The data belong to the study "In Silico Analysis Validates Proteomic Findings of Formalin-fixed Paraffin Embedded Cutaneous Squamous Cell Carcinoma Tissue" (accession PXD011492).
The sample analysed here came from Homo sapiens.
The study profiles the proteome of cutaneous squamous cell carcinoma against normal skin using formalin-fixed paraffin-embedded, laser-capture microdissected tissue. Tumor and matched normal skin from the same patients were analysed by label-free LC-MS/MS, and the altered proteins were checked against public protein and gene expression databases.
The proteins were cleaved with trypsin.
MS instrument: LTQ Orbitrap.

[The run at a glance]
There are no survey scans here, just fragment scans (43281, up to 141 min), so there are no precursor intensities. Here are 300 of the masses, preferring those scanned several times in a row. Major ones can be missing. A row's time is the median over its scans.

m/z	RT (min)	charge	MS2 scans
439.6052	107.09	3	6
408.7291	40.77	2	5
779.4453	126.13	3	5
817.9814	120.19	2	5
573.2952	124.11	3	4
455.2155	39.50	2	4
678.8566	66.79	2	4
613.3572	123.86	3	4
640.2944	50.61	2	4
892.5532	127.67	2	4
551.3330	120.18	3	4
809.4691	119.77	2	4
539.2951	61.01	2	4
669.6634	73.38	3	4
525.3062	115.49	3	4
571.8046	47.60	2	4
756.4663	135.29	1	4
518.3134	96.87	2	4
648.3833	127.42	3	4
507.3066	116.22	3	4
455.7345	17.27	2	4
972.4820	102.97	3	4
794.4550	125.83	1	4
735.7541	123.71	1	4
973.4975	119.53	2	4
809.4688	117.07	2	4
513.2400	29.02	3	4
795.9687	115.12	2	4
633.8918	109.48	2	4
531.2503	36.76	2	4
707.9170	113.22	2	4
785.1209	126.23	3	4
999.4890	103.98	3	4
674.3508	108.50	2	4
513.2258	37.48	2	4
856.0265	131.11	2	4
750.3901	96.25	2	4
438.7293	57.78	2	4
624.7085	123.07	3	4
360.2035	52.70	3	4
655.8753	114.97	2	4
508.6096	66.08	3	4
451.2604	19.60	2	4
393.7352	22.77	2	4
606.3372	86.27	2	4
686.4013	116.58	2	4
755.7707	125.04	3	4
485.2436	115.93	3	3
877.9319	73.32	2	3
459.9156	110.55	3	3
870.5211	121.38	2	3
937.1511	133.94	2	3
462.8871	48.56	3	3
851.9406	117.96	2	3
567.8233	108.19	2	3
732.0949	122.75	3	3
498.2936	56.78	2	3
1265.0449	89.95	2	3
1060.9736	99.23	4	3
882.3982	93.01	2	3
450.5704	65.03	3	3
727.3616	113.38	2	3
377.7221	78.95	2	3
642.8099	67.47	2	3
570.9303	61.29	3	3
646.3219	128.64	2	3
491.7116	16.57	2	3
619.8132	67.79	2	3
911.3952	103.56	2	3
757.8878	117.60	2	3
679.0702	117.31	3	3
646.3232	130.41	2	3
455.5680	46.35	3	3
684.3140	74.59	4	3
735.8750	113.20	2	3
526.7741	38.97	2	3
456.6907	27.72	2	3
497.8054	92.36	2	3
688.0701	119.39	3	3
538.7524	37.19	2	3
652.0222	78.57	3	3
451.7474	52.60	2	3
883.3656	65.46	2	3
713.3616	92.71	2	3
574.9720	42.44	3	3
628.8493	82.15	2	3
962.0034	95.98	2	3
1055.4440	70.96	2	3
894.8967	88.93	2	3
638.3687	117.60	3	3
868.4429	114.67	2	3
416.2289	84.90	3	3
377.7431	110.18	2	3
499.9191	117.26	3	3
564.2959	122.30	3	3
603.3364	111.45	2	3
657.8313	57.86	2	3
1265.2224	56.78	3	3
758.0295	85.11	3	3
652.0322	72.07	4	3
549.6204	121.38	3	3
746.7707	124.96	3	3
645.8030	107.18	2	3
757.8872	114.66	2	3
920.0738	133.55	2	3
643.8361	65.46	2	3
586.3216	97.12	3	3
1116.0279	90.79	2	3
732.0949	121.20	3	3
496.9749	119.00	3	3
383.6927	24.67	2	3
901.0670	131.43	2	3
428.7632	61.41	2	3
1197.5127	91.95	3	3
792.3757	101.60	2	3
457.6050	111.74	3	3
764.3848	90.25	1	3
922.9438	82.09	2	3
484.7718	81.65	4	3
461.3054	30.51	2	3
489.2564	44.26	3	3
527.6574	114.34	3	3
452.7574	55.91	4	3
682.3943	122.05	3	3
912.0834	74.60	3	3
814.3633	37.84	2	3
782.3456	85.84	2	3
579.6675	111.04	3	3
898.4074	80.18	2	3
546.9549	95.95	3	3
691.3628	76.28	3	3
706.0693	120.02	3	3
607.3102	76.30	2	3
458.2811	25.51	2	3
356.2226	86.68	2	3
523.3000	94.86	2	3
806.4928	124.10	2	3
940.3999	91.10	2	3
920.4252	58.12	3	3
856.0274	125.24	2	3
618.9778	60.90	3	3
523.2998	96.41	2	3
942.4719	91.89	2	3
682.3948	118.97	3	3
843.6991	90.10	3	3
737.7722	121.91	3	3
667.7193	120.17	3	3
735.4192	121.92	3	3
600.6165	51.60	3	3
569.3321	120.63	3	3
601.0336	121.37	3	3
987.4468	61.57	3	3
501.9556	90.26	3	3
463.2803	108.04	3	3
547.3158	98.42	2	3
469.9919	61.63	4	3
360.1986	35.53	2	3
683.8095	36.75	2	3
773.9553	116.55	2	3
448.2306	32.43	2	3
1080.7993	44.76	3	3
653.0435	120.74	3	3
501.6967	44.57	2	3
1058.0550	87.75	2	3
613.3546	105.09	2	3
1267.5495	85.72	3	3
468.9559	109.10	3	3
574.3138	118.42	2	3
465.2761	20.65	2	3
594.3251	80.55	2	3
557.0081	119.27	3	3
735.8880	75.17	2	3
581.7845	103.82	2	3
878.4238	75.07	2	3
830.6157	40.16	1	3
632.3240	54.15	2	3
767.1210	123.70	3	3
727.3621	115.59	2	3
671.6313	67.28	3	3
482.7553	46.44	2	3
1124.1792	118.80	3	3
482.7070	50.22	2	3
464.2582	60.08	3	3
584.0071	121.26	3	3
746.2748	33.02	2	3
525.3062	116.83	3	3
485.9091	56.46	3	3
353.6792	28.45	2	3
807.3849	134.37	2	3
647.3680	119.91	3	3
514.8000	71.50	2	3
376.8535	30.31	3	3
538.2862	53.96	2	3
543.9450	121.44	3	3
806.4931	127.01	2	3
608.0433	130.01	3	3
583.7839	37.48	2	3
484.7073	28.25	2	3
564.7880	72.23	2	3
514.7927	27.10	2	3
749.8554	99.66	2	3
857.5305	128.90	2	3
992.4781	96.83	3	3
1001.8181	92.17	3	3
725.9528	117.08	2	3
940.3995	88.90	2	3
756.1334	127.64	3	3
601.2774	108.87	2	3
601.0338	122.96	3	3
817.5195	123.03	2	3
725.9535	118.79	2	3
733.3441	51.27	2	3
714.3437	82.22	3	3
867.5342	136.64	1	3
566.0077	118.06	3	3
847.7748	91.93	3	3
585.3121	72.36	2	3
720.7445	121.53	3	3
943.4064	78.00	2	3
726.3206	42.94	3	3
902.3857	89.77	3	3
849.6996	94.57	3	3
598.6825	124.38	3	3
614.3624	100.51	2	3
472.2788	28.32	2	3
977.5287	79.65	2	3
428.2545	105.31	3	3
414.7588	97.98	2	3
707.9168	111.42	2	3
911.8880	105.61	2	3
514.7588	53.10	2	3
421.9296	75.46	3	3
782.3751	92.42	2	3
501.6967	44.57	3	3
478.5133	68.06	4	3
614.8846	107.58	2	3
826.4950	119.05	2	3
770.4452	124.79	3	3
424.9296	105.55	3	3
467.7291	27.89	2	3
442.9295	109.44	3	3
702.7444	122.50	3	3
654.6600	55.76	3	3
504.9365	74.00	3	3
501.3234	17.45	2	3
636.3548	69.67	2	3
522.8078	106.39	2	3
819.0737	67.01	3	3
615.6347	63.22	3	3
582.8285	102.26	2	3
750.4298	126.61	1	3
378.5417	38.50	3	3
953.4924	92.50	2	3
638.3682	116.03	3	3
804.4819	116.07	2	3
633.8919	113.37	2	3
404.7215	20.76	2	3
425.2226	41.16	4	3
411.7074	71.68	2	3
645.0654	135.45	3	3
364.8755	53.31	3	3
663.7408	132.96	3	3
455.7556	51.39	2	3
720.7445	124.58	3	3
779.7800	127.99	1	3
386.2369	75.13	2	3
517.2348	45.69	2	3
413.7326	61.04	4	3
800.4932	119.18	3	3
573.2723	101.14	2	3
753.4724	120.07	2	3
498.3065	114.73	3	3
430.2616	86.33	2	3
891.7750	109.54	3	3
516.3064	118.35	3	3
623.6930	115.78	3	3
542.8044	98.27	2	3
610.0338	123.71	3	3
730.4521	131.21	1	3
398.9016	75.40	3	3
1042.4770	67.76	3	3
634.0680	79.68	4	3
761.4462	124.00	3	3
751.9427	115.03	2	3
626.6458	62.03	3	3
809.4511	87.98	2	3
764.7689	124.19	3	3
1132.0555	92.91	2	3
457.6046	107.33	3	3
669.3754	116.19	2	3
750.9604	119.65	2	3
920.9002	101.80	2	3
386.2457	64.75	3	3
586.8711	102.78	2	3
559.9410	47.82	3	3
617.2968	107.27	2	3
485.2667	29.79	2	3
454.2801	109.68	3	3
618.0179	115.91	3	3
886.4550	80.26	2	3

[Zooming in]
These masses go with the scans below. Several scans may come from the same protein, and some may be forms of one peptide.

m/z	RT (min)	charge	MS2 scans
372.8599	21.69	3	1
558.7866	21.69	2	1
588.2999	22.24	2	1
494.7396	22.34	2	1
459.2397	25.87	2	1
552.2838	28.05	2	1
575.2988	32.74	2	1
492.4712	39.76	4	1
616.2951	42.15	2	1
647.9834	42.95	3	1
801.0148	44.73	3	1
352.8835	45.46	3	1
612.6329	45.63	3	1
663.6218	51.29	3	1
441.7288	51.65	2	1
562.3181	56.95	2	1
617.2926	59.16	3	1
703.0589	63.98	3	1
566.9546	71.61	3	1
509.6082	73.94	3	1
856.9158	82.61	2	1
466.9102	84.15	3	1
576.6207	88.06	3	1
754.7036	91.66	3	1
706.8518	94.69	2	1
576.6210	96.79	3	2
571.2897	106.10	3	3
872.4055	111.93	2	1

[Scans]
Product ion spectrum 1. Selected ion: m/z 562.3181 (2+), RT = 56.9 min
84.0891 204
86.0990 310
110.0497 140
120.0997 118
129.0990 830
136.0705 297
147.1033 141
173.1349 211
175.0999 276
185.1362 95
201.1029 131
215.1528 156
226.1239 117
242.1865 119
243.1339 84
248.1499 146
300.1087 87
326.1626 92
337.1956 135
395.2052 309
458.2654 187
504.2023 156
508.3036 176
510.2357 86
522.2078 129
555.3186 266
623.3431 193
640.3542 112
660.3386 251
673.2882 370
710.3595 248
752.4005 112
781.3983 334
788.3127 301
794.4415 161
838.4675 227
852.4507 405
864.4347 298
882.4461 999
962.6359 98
Best candidate: LKTASDFITK - confident, 99%
Protein: Gelsolin (GSN, P06396)
Fragment assignments: 86.10 (imm(L/I)); 129.10 (y1-H2O); 242.19 (b2); 508.30 (y4); 623.34 (y5); 710.36 (y6); 781.40 (y7); 864.43 (y8-H2O); 882.45 (y8)

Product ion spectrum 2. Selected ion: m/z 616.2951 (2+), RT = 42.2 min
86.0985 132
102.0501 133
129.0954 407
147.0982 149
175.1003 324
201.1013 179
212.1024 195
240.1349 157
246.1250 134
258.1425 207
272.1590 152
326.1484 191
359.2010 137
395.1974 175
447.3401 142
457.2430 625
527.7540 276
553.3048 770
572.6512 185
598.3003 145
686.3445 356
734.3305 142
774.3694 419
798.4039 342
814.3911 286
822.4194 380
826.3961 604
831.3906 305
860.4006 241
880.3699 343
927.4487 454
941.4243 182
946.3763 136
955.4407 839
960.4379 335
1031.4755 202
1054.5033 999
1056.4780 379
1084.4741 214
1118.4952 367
Best candidate: ISAEGGEQVE[Carbamidomethyl]R - doubtful, 35% / ISAEGGE[Carbamidomethyl]QVER - doubtful, 30% / ISAE[Carbamidomethyl]GGEQVER - doubtful, 5%
Localization is not certain.
Protein: Apolipoprotein L2 (APOL2, Q9BQE5), if the peptide is right
Fragment assignments (best match): 86.10 (imm(L/I)); 272.16 (b3); 774.37 (y6); 831.39 (y7); 960.44 (y8); 1031.48 (y9); 1118.50 (y10)

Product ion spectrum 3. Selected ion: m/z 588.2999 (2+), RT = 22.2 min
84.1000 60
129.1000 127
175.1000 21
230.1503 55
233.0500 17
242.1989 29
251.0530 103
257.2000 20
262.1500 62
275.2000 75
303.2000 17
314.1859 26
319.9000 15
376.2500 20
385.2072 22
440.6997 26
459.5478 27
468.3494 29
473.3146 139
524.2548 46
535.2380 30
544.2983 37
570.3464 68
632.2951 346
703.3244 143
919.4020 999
Best candidate: KKSEAPSGESR - confident, 99%
Protein: Eukaryotic translation initiation factor 3 subunit C-like protein (EIF3CL, B5ME19) (or a close relative)
Fragment assignments: 257.20 (b2); 262.15 (y2); 524.25 (y10(2+)); 535.24 (y5); 544.30 (b5); 632.30 (y6); 703.32 (y7); 919.40 (y9)

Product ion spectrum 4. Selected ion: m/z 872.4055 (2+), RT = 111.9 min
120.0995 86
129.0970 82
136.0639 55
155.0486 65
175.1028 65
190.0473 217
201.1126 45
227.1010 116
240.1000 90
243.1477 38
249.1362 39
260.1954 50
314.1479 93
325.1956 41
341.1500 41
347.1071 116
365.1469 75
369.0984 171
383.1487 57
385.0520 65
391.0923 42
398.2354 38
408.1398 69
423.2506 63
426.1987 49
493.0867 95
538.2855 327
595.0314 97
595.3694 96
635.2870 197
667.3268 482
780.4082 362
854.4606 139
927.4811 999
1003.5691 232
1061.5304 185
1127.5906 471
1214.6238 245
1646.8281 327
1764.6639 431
Best candidate: [Acetyl]-M[Oxidation]NPESSIFIEDYLK - confident, 99%
Protein: Apolipoprotein L2 (APOL2, Q9BQE5)
Fragment assignments: 227.10 (int(PE)); 260.20 (y2); 408.14 (int(EDY)); 538.29 (y4); 667.33 (y5); 780.41 (y6); 927.48 (y7); 1127.59 (y9); 1214.62 (y10)

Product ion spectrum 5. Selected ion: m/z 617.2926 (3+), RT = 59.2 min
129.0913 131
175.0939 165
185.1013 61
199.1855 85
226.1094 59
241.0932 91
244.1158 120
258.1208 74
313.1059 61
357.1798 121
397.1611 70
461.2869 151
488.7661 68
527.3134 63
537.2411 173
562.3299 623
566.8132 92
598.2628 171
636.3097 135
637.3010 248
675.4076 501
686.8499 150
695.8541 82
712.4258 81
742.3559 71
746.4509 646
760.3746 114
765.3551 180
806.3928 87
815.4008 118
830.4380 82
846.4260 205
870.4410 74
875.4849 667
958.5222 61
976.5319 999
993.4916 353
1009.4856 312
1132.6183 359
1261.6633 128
Best candidate: DSQEEEK[Formyl]TEALTSAKR - fairly confident, 90%
Protein: Gelsolin (GSN, P06396)
Fragment assignments: 488.77 (y9(2+)); 562.33 (y5); 566.81 (y10(2+)); 675.41 (y6); 686.85 (y12-H2O(2+)); 695.85 (y12(2+)); 746.45 (y7); 760.37 (y13(2+)); 815.40 (y14-H2O(2+)); 875.48 (y8); 958.52 (y9-H2O); 976.53 (y9); 1132.62 (y10); 1261.66 (y11)

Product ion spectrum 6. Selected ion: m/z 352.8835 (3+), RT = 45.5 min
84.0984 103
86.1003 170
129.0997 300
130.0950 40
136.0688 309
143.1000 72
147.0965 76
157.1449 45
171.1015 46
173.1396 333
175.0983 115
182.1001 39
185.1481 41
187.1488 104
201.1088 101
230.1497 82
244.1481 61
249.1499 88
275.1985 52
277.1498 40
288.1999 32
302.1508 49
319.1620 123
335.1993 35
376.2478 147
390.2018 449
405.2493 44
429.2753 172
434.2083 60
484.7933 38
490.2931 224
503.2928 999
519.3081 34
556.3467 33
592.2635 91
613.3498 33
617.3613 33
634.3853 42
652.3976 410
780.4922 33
Best candidate: unknown

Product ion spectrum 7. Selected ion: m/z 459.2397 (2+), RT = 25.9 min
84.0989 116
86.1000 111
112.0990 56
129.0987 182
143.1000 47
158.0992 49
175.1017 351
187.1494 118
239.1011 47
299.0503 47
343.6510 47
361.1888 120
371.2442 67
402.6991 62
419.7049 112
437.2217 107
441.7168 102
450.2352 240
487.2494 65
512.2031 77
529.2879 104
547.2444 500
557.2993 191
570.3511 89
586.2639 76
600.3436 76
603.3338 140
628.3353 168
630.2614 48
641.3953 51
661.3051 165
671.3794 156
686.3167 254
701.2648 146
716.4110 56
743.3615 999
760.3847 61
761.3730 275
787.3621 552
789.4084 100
Best candidate: LTRGEADR - confident, 98%
Protein: Small ribosomal subunit protein eS10 (RPS10, P46783)
Fragment assignments: 361.19 (y3); 371.24 (b3); 402.70 (y7(2+)); 450.24 (precursor-H2O(2+)); 547.24 (y5); 557.30 (b5); 600.34 (a6); 628.34 (b6); 686.32 (y6-NH3); 743.36 (b7); 787.36 (y7-NH3)

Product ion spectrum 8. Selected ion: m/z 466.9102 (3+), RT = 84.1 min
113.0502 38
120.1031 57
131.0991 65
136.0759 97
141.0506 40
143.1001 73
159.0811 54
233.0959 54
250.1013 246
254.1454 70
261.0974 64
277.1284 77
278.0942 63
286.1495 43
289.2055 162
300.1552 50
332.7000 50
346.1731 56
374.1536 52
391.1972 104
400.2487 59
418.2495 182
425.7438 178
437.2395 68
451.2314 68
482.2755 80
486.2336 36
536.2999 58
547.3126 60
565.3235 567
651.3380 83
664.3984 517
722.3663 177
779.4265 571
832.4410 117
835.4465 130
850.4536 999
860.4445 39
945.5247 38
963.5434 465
Best candidate: GTNYLADVFEK[Methyl]K - doubtful, 30%
Protein: Protein S100-A7 (S100A7, P31151), if the peptide is right
Fragment assignments: 136.08 (imm(Y)); 300.16 (int(LAD)); 332.70 (y5(2+)); 391.20 (int(NYL)); 400.25 (y3-H2O); 425.74 (y7(2+)); 482.28 (y8(2+)); 547.31 (y4-H2O); 565.32 (y4); 664.40 (y5); 779.43 (y6); 832.44 (y7-H2O); 850.45 (y7); 945.52 (y8-H2O); 963.54 (y8)

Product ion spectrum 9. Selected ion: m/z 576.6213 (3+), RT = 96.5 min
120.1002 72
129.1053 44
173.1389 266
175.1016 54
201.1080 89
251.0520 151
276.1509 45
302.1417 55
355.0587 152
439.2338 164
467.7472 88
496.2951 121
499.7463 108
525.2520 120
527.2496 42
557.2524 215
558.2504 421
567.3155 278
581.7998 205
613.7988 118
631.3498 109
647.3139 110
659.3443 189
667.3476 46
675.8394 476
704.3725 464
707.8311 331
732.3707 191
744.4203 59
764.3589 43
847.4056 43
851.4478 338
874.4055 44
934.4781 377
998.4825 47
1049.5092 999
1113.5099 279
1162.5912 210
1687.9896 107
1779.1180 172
Best candidate: SIIGMIDM[Oxidation]FHKYTR - confident, 99%
Protein: Protein S100-A7 (S100A7, P31151)
Fragment assignments: 439.23 (y3); 467.75 (y7-CH4SO(2+)); 499.75 (y7(2+)); 557.25 (y8(2+)); 567.32 (y4); 581.80 (y9-CH4SO(2+)); 613.80 (y9(2+)); 704.37 (y5); 707.83 (y11(2+)); 851.45 (y6); 934.48 (y7-CH4SO); 998.48 (y7); 1049.51 (y8-CH4SO); 1113.51 (y8); 1162.59 (y9-CH4SO)

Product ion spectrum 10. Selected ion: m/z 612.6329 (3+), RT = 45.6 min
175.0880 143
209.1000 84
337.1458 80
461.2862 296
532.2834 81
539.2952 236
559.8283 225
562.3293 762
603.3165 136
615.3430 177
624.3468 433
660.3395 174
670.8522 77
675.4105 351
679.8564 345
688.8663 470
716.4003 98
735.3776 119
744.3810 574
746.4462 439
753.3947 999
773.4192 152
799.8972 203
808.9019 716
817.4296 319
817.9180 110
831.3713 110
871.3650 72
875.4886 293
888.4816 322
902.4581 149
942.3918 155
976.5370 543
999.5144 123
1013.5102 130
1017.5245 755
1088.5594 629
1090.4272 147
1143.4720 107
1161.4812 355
Compared with scan 5, this peptide measures about 13.98 Da lighter. Recurring here: that scan's y5, y6, y7, y8 and y9. Shifted by that mass, divided by the ion's charge: scan 5's y10(2+) to 559.83, y12(2+) to 688.87, y13(2+) to 753.39.
Best candidate: DSQEEEK[Methyl]TEALTSAKR - fairly confident, 90%
Protein: Gelsolin (GSN, P06396)
Fragment assignments: 461.29 (y4); 559.83 (y10(2+)); 562.33 (y5); 615.34 (y11-H2O(2+)); 624.35 (y11(2+)); 675.41 (y6); 679.86 (y12-H2O(2+)); 688.87 (y12(2+)); 744.38 (y13-H2O(2+)); 746.45 (y7); 753.39 (y13(2+)); 808.90 (y14-NH3(2+)); 817.43 (y14(2+)); 875.49 (y8); 976.54 (y9); 1143.47 (b10-H2O); 1161.48 (b10)

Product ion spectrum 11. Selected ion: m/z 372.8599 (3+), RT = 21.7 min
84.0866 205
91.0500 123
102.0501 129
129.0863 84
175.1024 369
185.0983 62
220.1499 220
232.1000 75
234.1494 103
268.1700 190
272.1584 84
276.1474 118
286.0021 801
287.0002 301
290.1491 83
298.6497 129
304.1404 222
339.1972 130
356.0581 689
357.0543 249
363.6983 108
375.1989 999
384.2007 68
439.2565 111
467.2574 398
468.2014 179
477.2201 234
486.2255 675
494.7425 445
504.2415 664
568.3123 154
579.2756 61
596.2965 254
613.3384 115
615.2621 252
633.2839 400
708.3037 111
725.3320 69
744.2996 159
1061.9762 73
Best candidate: KRAQEEAER - confident, 98%
Protein: Ezrin (EZR, P15311)
Fragment assignments: 375.20 (y3); 486.23 (y4-H2O); 494.74 (y8(2+)); 504.24 (y4); 613.34 (b5); 633.28 (y5)

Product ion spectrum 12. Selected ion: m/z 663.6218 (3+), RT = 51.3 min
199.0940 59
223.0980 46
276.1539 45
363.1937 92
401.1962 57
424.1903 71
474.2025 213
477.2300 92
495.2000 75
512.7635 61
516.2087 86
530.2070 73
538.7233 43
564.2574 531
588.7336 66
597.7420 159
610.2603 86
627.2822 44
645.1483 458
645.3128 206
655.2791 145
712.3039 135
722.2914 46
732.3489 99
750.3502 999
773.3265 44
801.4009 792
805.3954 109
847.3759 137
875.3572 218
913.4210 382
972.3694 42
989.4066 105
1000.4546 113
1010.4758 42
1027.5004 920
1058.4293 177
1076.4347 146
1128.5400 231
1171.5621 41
Best candidate: [Gln->pyro-Glu]-QDKHYGYNSYSVSNSEK - confident, 99%
Protein: Cathepsin B (CTSB, P07858)
Fragment assignments: 276.15 (y2); 474.20 (b4-H2O); 477.23 (y4); 495.20 (b8(2+)); 530.21 (b9-NH3(2+)); 538.72 (b9(2+)); 564.26 (y5); 627.28 (a5); 645.31 (y6-H2O); 655.28 (b5); 712.30 (b6); 732.35 (y7-H2O); 750.35 (y7); 875.36 (b7); 913.42 (y8); 972.37 (b8-NH3); 989.41 (b8); 1000.45 (y9); 1058.43 (b9-H2O); 1076.43 (b9)

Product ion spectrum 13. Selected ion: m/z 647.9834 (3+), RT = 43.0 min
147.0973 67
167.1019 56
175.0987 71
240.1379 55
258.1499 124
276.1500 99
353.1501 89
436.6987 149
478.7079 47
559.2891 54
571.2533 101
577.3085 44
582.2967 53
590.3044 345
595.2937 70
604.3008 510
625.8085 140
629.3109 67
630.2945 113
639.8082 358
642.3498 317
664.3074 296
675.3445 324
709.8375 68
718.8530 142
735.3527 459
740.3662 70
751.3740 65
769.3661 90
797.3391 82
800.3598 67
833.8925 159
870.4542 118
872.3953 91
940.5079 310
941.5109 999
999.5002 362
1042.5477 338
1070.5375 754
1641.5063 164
Best candidate: KRELDVEEAHAASTEEK - confident, 99%
Protein: m7GpppX diphosphatase (DCPS, Q96C86)
Fragment assignments: 276.15 (y2); 436.70 (y8(2+)); 595.29 (b10-H2O(2+)); 604.30 (b10(2+)); 639.81 (b11(2+)); 642.35 (b5); 664.31 (y6); 675.34 (b12(2+)); 709.84 (b13-H2O(2+)); 718.85 (b13(2+)); 735.35 (y7); 769.37 (b14(2+)); 833.89 (b15(2+)); 870.45 (b7); 872.40 (y8); 999.50 (b8); 1042.55 (a9); 1070.54 (b9)

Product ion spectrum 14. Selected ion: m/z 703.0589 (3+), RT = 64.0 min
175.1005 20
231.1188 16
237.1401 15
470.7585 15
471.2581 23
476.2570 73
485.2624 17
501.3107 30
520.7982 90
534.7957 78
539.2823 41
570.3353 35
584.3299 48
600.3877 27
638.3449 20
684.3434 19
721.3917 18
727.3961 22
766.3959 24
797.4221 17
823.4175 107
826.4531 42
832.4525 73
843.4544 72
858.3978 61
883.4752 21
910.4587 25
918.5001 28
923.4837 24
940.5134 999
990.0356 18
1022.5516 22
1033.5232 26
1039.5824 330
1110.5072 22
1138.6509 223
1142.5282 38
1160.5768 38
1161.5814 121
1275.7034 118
Best candidate: KGGVASGFKHVVPNEVVVQR - fairly confident, 90%
Protein: Gelsolin (GSN, P06396)
Fragment assignments: 470.76 (y8(2+)); 476.26 (b10-H2O(2+)); 485.26 (b10(2+)); 501.31 (y4); 534.80 (b11(2+)); 539.28 (b7-H2O); 584.33 (b12(2+)); 638.34 (int(PNEVVV)); 832.45 (b9); 843.45 (y7); 883.48 (y16(2+)); 923.48 (y8-NH3); 940.51 (y8); 990.04 (y19(2+)); 1022.55 (y9-NH3); 1039.58 (y9); 1138.65 (y10); 1275.70 (y11)

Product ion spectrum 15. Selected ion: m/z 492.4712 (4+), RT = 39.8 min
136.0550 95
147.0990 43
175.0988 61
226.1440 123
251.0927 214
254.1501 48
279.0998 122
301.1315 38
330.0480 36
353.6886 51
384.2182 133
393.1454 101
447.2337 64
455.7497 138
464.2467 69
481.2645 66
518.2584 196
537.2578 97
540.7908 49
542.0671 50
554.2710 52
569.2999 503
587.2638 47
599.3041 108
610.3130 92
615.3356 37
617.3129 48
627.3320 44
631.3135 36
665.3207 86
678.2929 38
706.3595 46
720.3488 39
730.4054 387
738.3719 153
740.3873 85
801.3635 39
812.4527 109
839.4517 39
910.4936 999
Best candidate: unidentified

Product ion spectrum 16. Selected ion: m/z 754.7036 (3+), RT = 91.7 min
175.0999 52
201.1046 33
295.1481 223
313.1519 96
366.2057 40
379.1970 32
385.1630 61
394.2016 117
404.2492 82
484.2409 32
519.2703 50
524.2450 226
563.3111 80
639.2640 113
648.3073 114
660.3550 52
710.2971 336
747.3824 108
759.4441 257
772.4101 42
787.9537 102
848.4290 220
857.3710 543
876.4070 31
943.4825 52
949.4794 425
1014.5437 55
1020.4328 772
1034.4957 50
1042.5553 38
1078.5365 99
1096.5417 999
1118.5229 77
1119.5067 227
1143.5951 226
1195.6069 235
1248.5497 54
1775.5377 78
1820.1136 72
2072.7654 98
Best candidate: VTYKAPVPTGEVYFADSFDR - fairly confident, 90%
Protein: Calnexin (CANX, P27824)
Fragment assignments: 524.25 (y4); 563.31 (b5); 639.26 (y5); 660.36 (b6); 710.30 (y6); 759.44 (b7); 857.37 (y7); 1014.54 (b10); 1020.43 (y8); 1119.51 (y9); 1143.60 (b11); 1248.55 (y10)

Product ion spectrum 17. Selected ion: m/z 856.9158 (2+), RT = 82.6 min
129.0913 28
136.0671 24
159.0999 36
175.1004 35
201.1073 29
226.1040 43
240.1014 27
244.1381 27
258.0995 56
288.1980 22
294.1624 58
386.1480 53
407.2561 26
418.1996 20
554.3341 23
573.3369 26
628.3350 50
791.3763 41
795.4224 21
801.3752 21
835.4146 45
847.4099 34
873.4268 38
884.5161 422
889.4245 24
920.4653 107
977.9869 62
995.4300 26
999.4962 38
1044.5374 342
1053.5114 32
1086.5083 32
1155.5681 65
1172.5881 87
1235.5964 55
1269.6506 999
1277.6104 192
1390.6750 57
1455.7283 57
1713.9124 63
Best candidate: EQWPQC[Carbamidomethyl]PTIK[Formyl]EIR - fairly confident, 85%
Protein: Cathepsin B (CTSB, P07858)
Fragment assignments: 240.10 (b2-H2O); 288.20 (y2); 386.15 (int(PQC[Carbamidomethyl])); 573.34 (y4); 884.52 (y7); 1044.54 (y8); 1155.57 (y9-NH3); 1172.59 (y9); 1269.65 (y10); 1455.73 (y11)

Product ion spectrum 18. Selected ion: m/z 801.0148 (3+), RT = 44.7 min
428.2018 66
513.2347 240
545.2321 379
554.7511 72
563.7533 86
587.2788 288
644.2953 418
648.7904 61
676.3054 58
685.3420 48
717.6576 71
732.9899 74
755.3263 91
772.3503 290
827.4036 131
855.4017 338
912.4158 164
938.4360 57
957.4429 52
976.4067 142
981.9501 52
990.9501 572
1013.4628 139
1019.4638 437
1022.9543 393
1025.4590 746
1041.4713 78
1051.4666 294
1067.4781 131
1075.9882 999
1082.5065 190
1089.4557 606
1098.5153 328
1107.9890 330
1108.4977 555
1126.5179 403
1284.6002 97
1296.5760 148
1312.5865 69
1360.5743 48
Best candidate: GEP[Oxidation]GP[Oxidation]GGRPGFP[Oxidation]GTP[Oxidation]GM[Oxidation]QGP[Oxidation]P[Oxidation]GER - doubtful, 20% / GEP[Oxidation]GPGGRP[Oxidation]GFP[Oxidation]GTP[Oxidation]GM[Oxidation]QGP[Oxidation]P[Oxidation]GER - doubtful, 20%
Localization is not certain.
Protein: Collagen alpha-1(XII) chain (COL12A1, Q99715), if the peptide is right
Fragment assignments (best match): 513.23 (y10-CH4SO(2+)); 545.23 (y10(2+)); 587.28 (y5); 644.30 (y6); 755.33 (y7-NH3); 772.35 (y7); 912.42 (y9-CH4SO); 976.41 (y9); 990.95 (y20-CH4SO(2+)); 1019.46 (y21-CH4SO(2+)); 1022.95 (y20(2+)); 1025.46 (y10-CH4SO); 1041.47 (b11); 1051.47 (y21(2+)); 1075.99 (y22-CH4SO(2+)); 1089.46 (y10); 1107.99 (y22(2+)); 1108.50 (y22(2+)+i); 1296.58 (y13-CH4SO); 1312.59 (b14); 1360.57 (y13)

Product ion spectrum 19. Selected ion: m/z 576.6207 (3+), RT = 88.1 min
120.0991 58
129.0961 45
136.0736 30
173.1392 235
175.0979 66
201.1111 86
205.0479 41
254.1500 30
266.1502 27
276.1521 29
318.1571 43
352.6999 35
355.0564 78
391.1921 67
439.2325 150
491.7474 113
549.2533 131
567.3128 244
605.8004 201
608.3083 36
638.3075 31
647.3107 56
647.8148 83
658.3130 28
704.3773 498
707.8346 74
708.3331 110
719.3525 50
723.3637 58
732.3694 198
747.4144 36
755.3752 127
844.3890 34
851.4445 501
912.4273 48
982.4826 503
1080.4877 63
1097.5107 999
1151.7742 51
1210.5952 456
Same precursor as scan 9, but 8 min earlier. A modification may sit on another residue here, which would move the fragments between the two sites. The peaks in common include scan 9's y3, y4, y5, y6 and y11(2+).
Best candidate: SIIGM[Oxidation]IDMFHKYTR - confident, 99%
Protein: Protein S100-A7 (S100A7, P31151)
Fragment assignments: 136.07 (imm(Y)); 439.23 (y3); 491.75 (y7(2+)); 549.25 (y8(2+)); 567.31 (y4); 605.80 (y9(2+)); 704.38 (y5); 707.83 (y11(2+)); 708.33 (y11(2+)+i); 755.38 (y12-H2O(2+)); 851.44 (y6); 982.48 (y7); 1080.49 (y8-NH3); 1097.51 (y8); 1210.60 (y9)

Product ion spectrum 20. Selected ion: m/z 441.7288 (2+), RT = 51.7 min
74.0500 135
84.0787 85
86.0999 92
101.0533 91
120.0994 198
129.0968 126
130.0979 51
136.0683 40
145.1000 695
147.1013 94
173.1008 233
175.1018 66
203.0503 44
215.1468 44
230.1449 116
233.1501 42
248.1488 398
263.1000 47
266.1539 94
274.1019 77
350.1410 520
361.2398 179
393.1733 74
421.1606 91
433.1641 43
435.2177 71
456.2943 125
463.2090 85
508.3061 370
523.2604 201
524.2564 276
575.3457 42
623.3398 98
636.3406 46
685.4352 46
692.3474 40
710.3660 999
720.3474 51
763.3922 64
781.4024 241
Relative to scan 1, this peptide measures about 241.18 Da lighter. The peaks in common include that scan's y4, y5, y6 and y7.
Best candidate: TASDFITK - confident, 99%
Protein: Gelsolin (GSN, P06396)
Fragment assignments: 84.08 (imm(K-NH3)); 145.10 (a2); 230.14 (y2-H2O); 263.10 (int(DF)); 274.10 (int(ASD)); 361.24 (y3); 508.31 (y4); 623.34 (y5); 692.35 (y6-H2O); 710.37 (y6); 763.39 (y7-H2O); 781.40 (y7)

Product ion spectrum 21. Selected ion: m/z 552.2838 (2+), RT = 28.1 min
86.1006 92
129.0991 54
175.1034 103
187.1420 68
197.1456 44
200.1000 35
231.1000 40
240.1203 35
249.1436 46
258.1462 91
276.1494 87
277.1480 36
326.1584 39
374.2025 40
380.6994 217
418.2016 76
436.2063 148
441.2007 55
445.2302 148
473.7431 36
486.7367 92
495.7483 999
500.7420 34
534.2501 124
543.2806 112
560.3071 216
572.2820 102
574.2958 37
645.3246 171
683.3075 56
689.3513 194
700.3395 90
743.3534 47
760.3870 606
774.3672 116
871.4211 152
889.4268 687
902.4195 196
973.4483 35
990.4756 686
Best candidate: ITEAEK[Methyl]NER - fairly confident, 90%
Protein: Ezrin (EZR, P15311)
Fragment assignments: 187.14 (a2); 380.70 (y6(2+)); 418.20 (y3); 436.21 (y7-H2O(2+)); 486.74 (y8-H2O(2+)); 495.75 (y8(2+)); 543.28 (precursor-H2O(2+)); 560.31 (y4); 689.35 (y5); 743.35 (y6-NH3); 760.39 (y6); 871.42 (y7-H2O); 889.43 (y7); 973.45 (y8-NH3); 990.48 (y8)

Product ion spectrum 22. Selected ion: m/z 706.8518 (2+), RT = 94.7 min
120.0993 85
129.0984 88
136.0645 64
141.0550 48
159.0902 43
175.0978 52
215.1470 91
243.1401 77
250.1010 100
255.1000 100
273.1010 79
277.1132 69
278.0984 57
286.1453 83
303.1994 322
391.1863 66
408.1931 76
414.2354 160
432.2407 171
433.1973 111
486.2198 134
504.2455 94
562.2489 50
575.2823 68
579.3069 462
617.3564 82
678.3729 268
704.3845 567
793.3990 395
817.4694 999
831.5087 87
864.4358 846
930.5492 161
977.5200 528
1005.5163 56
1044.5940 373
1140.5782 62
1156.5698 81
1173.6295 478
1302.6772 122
Best candidate: GTNYLADVFEK[Formyl]K - fairly confident, 85%
Protein: Protein S100-A7 (S100A7, P31151)
Fragment assignments: 277.11 (int(FE)); 303.20 (y2); 432.24 (y3); 579.31 (y4); 678.37 (y5); 793.40 (y6); 864.44 (y7); 977.52 (y8); 1140.58 (y9)

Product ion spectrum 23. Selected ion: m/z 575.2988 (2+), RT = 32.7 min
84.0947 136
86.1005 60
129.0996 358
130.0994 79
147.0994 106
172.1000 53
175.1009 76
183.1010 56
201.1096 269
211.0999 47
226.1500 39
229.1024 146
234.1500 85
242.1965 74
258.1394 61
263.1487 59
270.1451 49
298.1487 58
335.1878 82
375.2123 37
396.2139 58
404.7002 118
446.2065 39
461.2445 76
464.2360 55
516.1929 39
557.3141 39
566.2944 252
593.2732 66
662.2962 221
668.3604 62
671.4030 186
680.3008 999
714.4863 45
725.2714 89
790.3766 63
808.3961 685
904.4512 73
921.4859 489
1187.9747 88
Best candidate: EVLKSEETSK - confident, 99%
Protein: Ubiquitin-conjugating enzyme E2 K (UBE2K, P61086)
Fragment assignments: 129.10 (y1-H2O); 335.19 (y3); 404.70 (y7(2+)); 461.24 (y8(2+)); 464.24 (y4); 557.31 (b5); 566.29 (precursor-H2O(2+)); 593.27 (y5); 662.30 (y6-H2O); 668.36 (b6-H2O); 680.30 (y6); 790.38 (y7-H2O); 808.40 (y7); 904.45 (y8-NH3); 921.49 (y8)

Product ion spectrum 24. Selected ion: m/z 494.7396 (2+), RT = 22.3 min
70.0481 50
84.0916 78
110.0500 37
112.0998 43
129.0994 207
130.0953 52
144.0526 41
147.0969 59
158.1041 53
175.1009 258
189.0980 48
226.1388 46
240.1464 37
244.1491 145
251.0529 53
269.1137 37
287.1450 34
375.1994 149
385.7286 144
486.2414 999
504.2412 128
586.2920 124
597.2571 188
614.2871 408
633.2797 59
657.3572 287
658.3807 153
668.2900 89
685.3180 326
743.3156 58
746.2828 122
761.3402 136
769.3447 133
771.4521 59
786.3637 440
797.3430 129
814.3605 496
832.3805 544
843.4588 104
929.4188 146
Compared with scan 11, this peptide measures about 128.09 Da lighter. Shared peaks include scan 11's y3, y4 and y5.
Best candidate: RAQEEAER - confident, 99%
Protein: Ezrin (EZR, P15311)
Fragment assignments: 375.20 (y3); 504.24 (y4); 586.29 (a5); 597.26 (b5-NH3); 614.29 (b5); 633.28 (y5); 668.29 (b6-NH3); 685.32 (b6); 761.34 (y6); 797.34 (b7-NH3); 814.36 (b7); 832.38 (y7)

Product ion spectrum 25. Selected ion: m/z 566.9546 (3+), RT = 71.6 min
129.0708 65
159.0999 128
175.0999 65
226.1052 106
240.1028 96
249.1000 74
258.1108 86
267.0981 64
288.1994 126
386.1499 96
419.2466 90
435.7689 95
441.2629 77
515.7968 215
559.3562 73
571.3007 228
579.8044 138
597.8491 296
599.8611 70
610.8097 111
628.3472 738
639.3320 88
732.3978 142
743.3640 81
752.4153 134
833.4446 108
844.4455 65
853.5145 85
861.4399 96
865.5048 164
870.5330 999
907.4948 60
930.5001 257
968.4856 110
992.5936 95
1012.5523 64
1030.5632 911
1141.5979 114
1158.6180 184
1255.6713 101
Relative to scan 17, the neutral mass is about 13.98 Da lighter. Shared peaks include scan 17's y2. Moved by the same mass: scan 17's y4 to 559.36, y7 to 870.53, y8 to 1030.56, y9 to 1158.62, y10 to 1255.67.
Best candidate: EQWPQC[Carbamidomethyl]PTIK[Methyl]EIR - leaning, 80% / EQWPQC[Carbamidomethyl]PTIKE[Methyl]IR - doubtful, 10%
Localization is not certain.
Protein: Cathepsin B (CTSB, P07858)
Fragment assignments (best match): 258.11 (b2); 288.20 (y2); 435.77 (y7(2+)); 515.80 (y8(2+)); 559.36 (y4); 571.30 (y9-NH3(2+)); 579.80 (y9(2+)); 628.35 (y10(2+)); 853.51 (y7-NH3); 870.53 (y7); 1012.55 (y8-H2O); 1030.56 (y8); 1141.60 (y9-NH3); 1158.62 (y9); 1255.67 (y10)

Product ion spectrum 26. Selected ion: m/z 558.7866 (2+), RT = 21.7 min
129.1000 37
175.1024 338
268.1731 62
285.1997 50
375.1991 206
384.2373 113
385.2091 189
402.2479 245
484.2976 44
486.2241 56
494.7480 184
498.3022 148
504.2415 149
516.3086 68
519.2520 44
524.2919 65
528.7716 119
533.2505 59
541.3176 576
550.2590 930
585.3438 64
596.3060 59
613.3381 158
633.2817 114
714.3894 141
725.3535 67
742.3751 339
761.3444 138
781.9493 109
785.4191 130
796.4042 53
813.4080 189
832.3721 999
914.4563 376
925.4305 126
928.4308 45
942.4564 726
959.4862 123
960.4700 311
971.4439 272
The same neutral mass as scan 11, at another charge and at about the same time. Recurring here: that scan's b5, y3, y4, y5 and y8(2+).
Best candidate: KRAQEEAER - confident, 99%
Protein: Ezrin (EZR, P15311)
Fragment assignments: 268.17 (b2-NH3); 285.20 (b2); 375.20 (y3); 484.30 (b4); 486.22 (y4-H2O); 494.75 (y8(2+)); 504.24 (y4); 585.34 (a5); 596.31 (b5-NH3); 613.34 (b5); 633.28 (y5); 714.39 (a6); 725.35 (b6-NH3); 742.38 (b6); 761.34 (y6); 785.42 (a7); 796.40 (b7-NH3); 813.41 (b7); 832.37 (y7); 925.43 (b8-NH3); 942.46 (b8); 971.44 (y8-NH3)

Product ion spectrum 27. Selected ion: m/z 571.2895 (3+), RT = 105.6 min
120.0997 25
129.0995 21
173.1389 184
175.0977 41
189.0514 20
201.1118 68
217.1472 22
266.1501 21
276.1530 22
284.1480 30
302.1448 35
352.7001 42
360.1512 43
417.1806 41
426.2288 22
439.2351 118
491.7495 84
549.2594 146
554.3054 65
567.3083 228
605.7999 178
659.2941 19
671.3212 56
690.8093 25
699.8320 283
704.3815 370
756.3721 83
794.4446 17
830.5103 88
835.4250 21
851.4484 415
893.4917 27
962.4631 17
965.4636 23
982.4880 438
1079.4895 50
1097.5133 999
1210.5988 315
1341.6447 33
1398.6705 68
Compared with scan 19, this peptide measures about 15.99 Da lighter. The peaks in common include scan 19's y5, y6, y7, y7(2+), y8, y8(2+), y9 and y9(2+). Moved by the same mass, divided by the ion's charge: scan 19's y11(2+) to 699.83.
Best candidate: SIIGMIDMFHKYTR - confident, 99%
Protein: Protein S100-A7 (S100A7, P31151)
Fragment assignments: 352.70 (y5(2+)); 417.18 (int(GMID)); 426.23 (y6(2+)); 439.24 (y3); 491.75 (y7(2+)); 549.26 (y8(2+)); 605.80 (y9(2+)); 671.32 (y10(2+)); 699.83 (y11(2+)); 704.38 (y5); 756.37 (y12(2+)); 851.45 (y6); 965.46 (y7-NH3); 982.49 (y7); 1079.49 (y8-H2O); 1097.51 (y8); 1210.60 (y9); 1341.64 (y10); 1398.67 (y11)

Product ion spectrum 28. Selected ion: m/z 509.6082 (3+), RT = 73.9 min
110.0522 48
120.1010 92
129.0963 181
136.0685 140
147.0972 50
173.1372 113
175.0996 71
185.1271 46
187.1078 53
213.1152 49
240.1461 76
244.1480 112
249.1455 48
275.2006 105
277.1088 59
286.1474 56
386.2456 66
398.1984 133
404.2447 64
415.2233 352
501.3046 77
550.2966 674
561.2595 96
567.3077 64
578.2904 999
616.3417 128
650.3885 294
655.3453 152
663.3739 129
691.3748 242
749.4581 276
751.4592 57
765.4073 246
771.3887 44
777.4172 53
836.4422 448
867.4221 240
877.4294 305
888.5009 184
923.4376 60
Best candidate: K[Methyl]GTNYLADVFEKK - fairly confident, 85%
Protein: Protein S100-A7 (S100A7, P31151)
Fragment assignments: 185.13 (int(LA)); 275.20 (y2); 386.25 (y3-H2O); 398.20 (b4-NH3); 404.24 (y3); 415.22 (b4); 550.30 (a5); 561.26 (b5-NH3); 578.29 (b5); 650.39 (y5); 655.35 (y11-H2O(2+)); 663.37 (a6); 691.37 (b6); 765.41 (y6); 836.44 (y7); 877.43 (b8)

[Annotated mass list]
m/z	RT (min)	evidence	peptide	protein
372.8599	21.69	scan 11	KRAQEEAER	EZR
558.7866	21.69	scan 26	KRAQEEAER	EZR
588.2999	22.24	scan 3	KKSEAPSGESR	EIF3CL (or a close relative)
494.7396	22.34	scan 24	RAQEEAER	EZR
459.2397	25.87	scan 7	LTRGEADR	RPS10
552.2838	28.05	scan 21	ITEAEK[Methyl]NER	EZR
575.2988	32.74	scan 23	EVLKSEETSK	UBE2K
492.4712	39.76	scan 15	unassigned	-
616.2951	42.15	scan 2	ISAEGGEQVE[Carbamidomethyl]R (only a guess)	APOL2, if the peptide is right
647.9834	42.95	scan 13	KRELDVEEAHAASTEEK	DCPS
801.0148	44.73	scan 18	GEP[Oxidation]GP[Oxidation]GGRPGFP[Oxidation]GTP[Oxidation]GM[Oxidation]QGP[Oxidation]P[Oxidation]GER (only a guess)	COL12A1, if the peptide is right
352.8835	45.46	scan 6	unassigned	-
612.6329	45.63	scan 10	DSQEEEK[Methyl]TEALTSAKR	GSN
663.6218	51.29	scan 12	[Gln->pyro-Glu]-QDKHYGYNSYSVSNSEK	CTSB
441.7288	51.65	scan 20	TASDFITK	GSN
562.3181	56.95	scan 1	LKTASDFITK	GSN
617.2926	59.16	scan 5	DSQEEEK[Formyl]TEALTSAKR	GSN
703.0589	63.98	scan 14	KGGVASGFKHVVPNEVVVQR	GSN
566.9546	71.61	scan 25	EQWPQC[Carbamidomethyl]PTIK[Methyl]EIR (site uncertain)	CTSB
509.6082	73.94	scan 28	K[Methyl]GTNYLADVFEKK	S100A7
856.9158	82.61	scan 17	EQWPQC[Carbamidomethyl]PTIK[Formyl]EIR	CTSB
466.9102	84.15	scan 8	GTNYLADVFEK[Methyl]K (only a guess)	S100A7, if the peptide is right
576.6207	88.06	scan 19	SIIGM[Oxidation]IDMFHKYTR	S100A7
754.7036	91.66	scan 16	VTYKAPVPTGEVYFADSFDR	CANX
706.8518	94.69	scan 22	GTNYLADVFEK[Formyl]K	S100A7
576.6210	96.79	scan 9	SIIGMIDM[Oxidation]FHKYTR	S100A7
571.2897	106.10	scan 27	SIIGMIDMFHKYTR	S100A7
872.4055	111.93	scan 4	[Acetyl]-M[Oxidation]NPESSIFIEDYLK	APOL2

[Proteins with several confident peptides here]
- Scans 1, 5, 10, 14 and 20: 4 peptides of Gelsolin (GSN, P06396). These scans cover residues 169-188, 359-368 and 714-729 of its 782 residues.
- Scans 9, 19, 22, 27 and 28: 3 peptides of Protein S100-A7 (S100A7, P31151). These scans cover residues 9-22 and 50-62 of its 101 residues. Scan 8 may belong here too.
- Scans 11, 21, 24 and 26: 3 peptides of Ezrin (EZR, P15311). These scans cover residues 380-388 and 518-526 of its 586 residues.
- Scans 12, 17 and 25: 2 peptides of Cathepsin B (CTSB, P07858). These scans cover residues 88-100 and 221-237 of its 339 residues.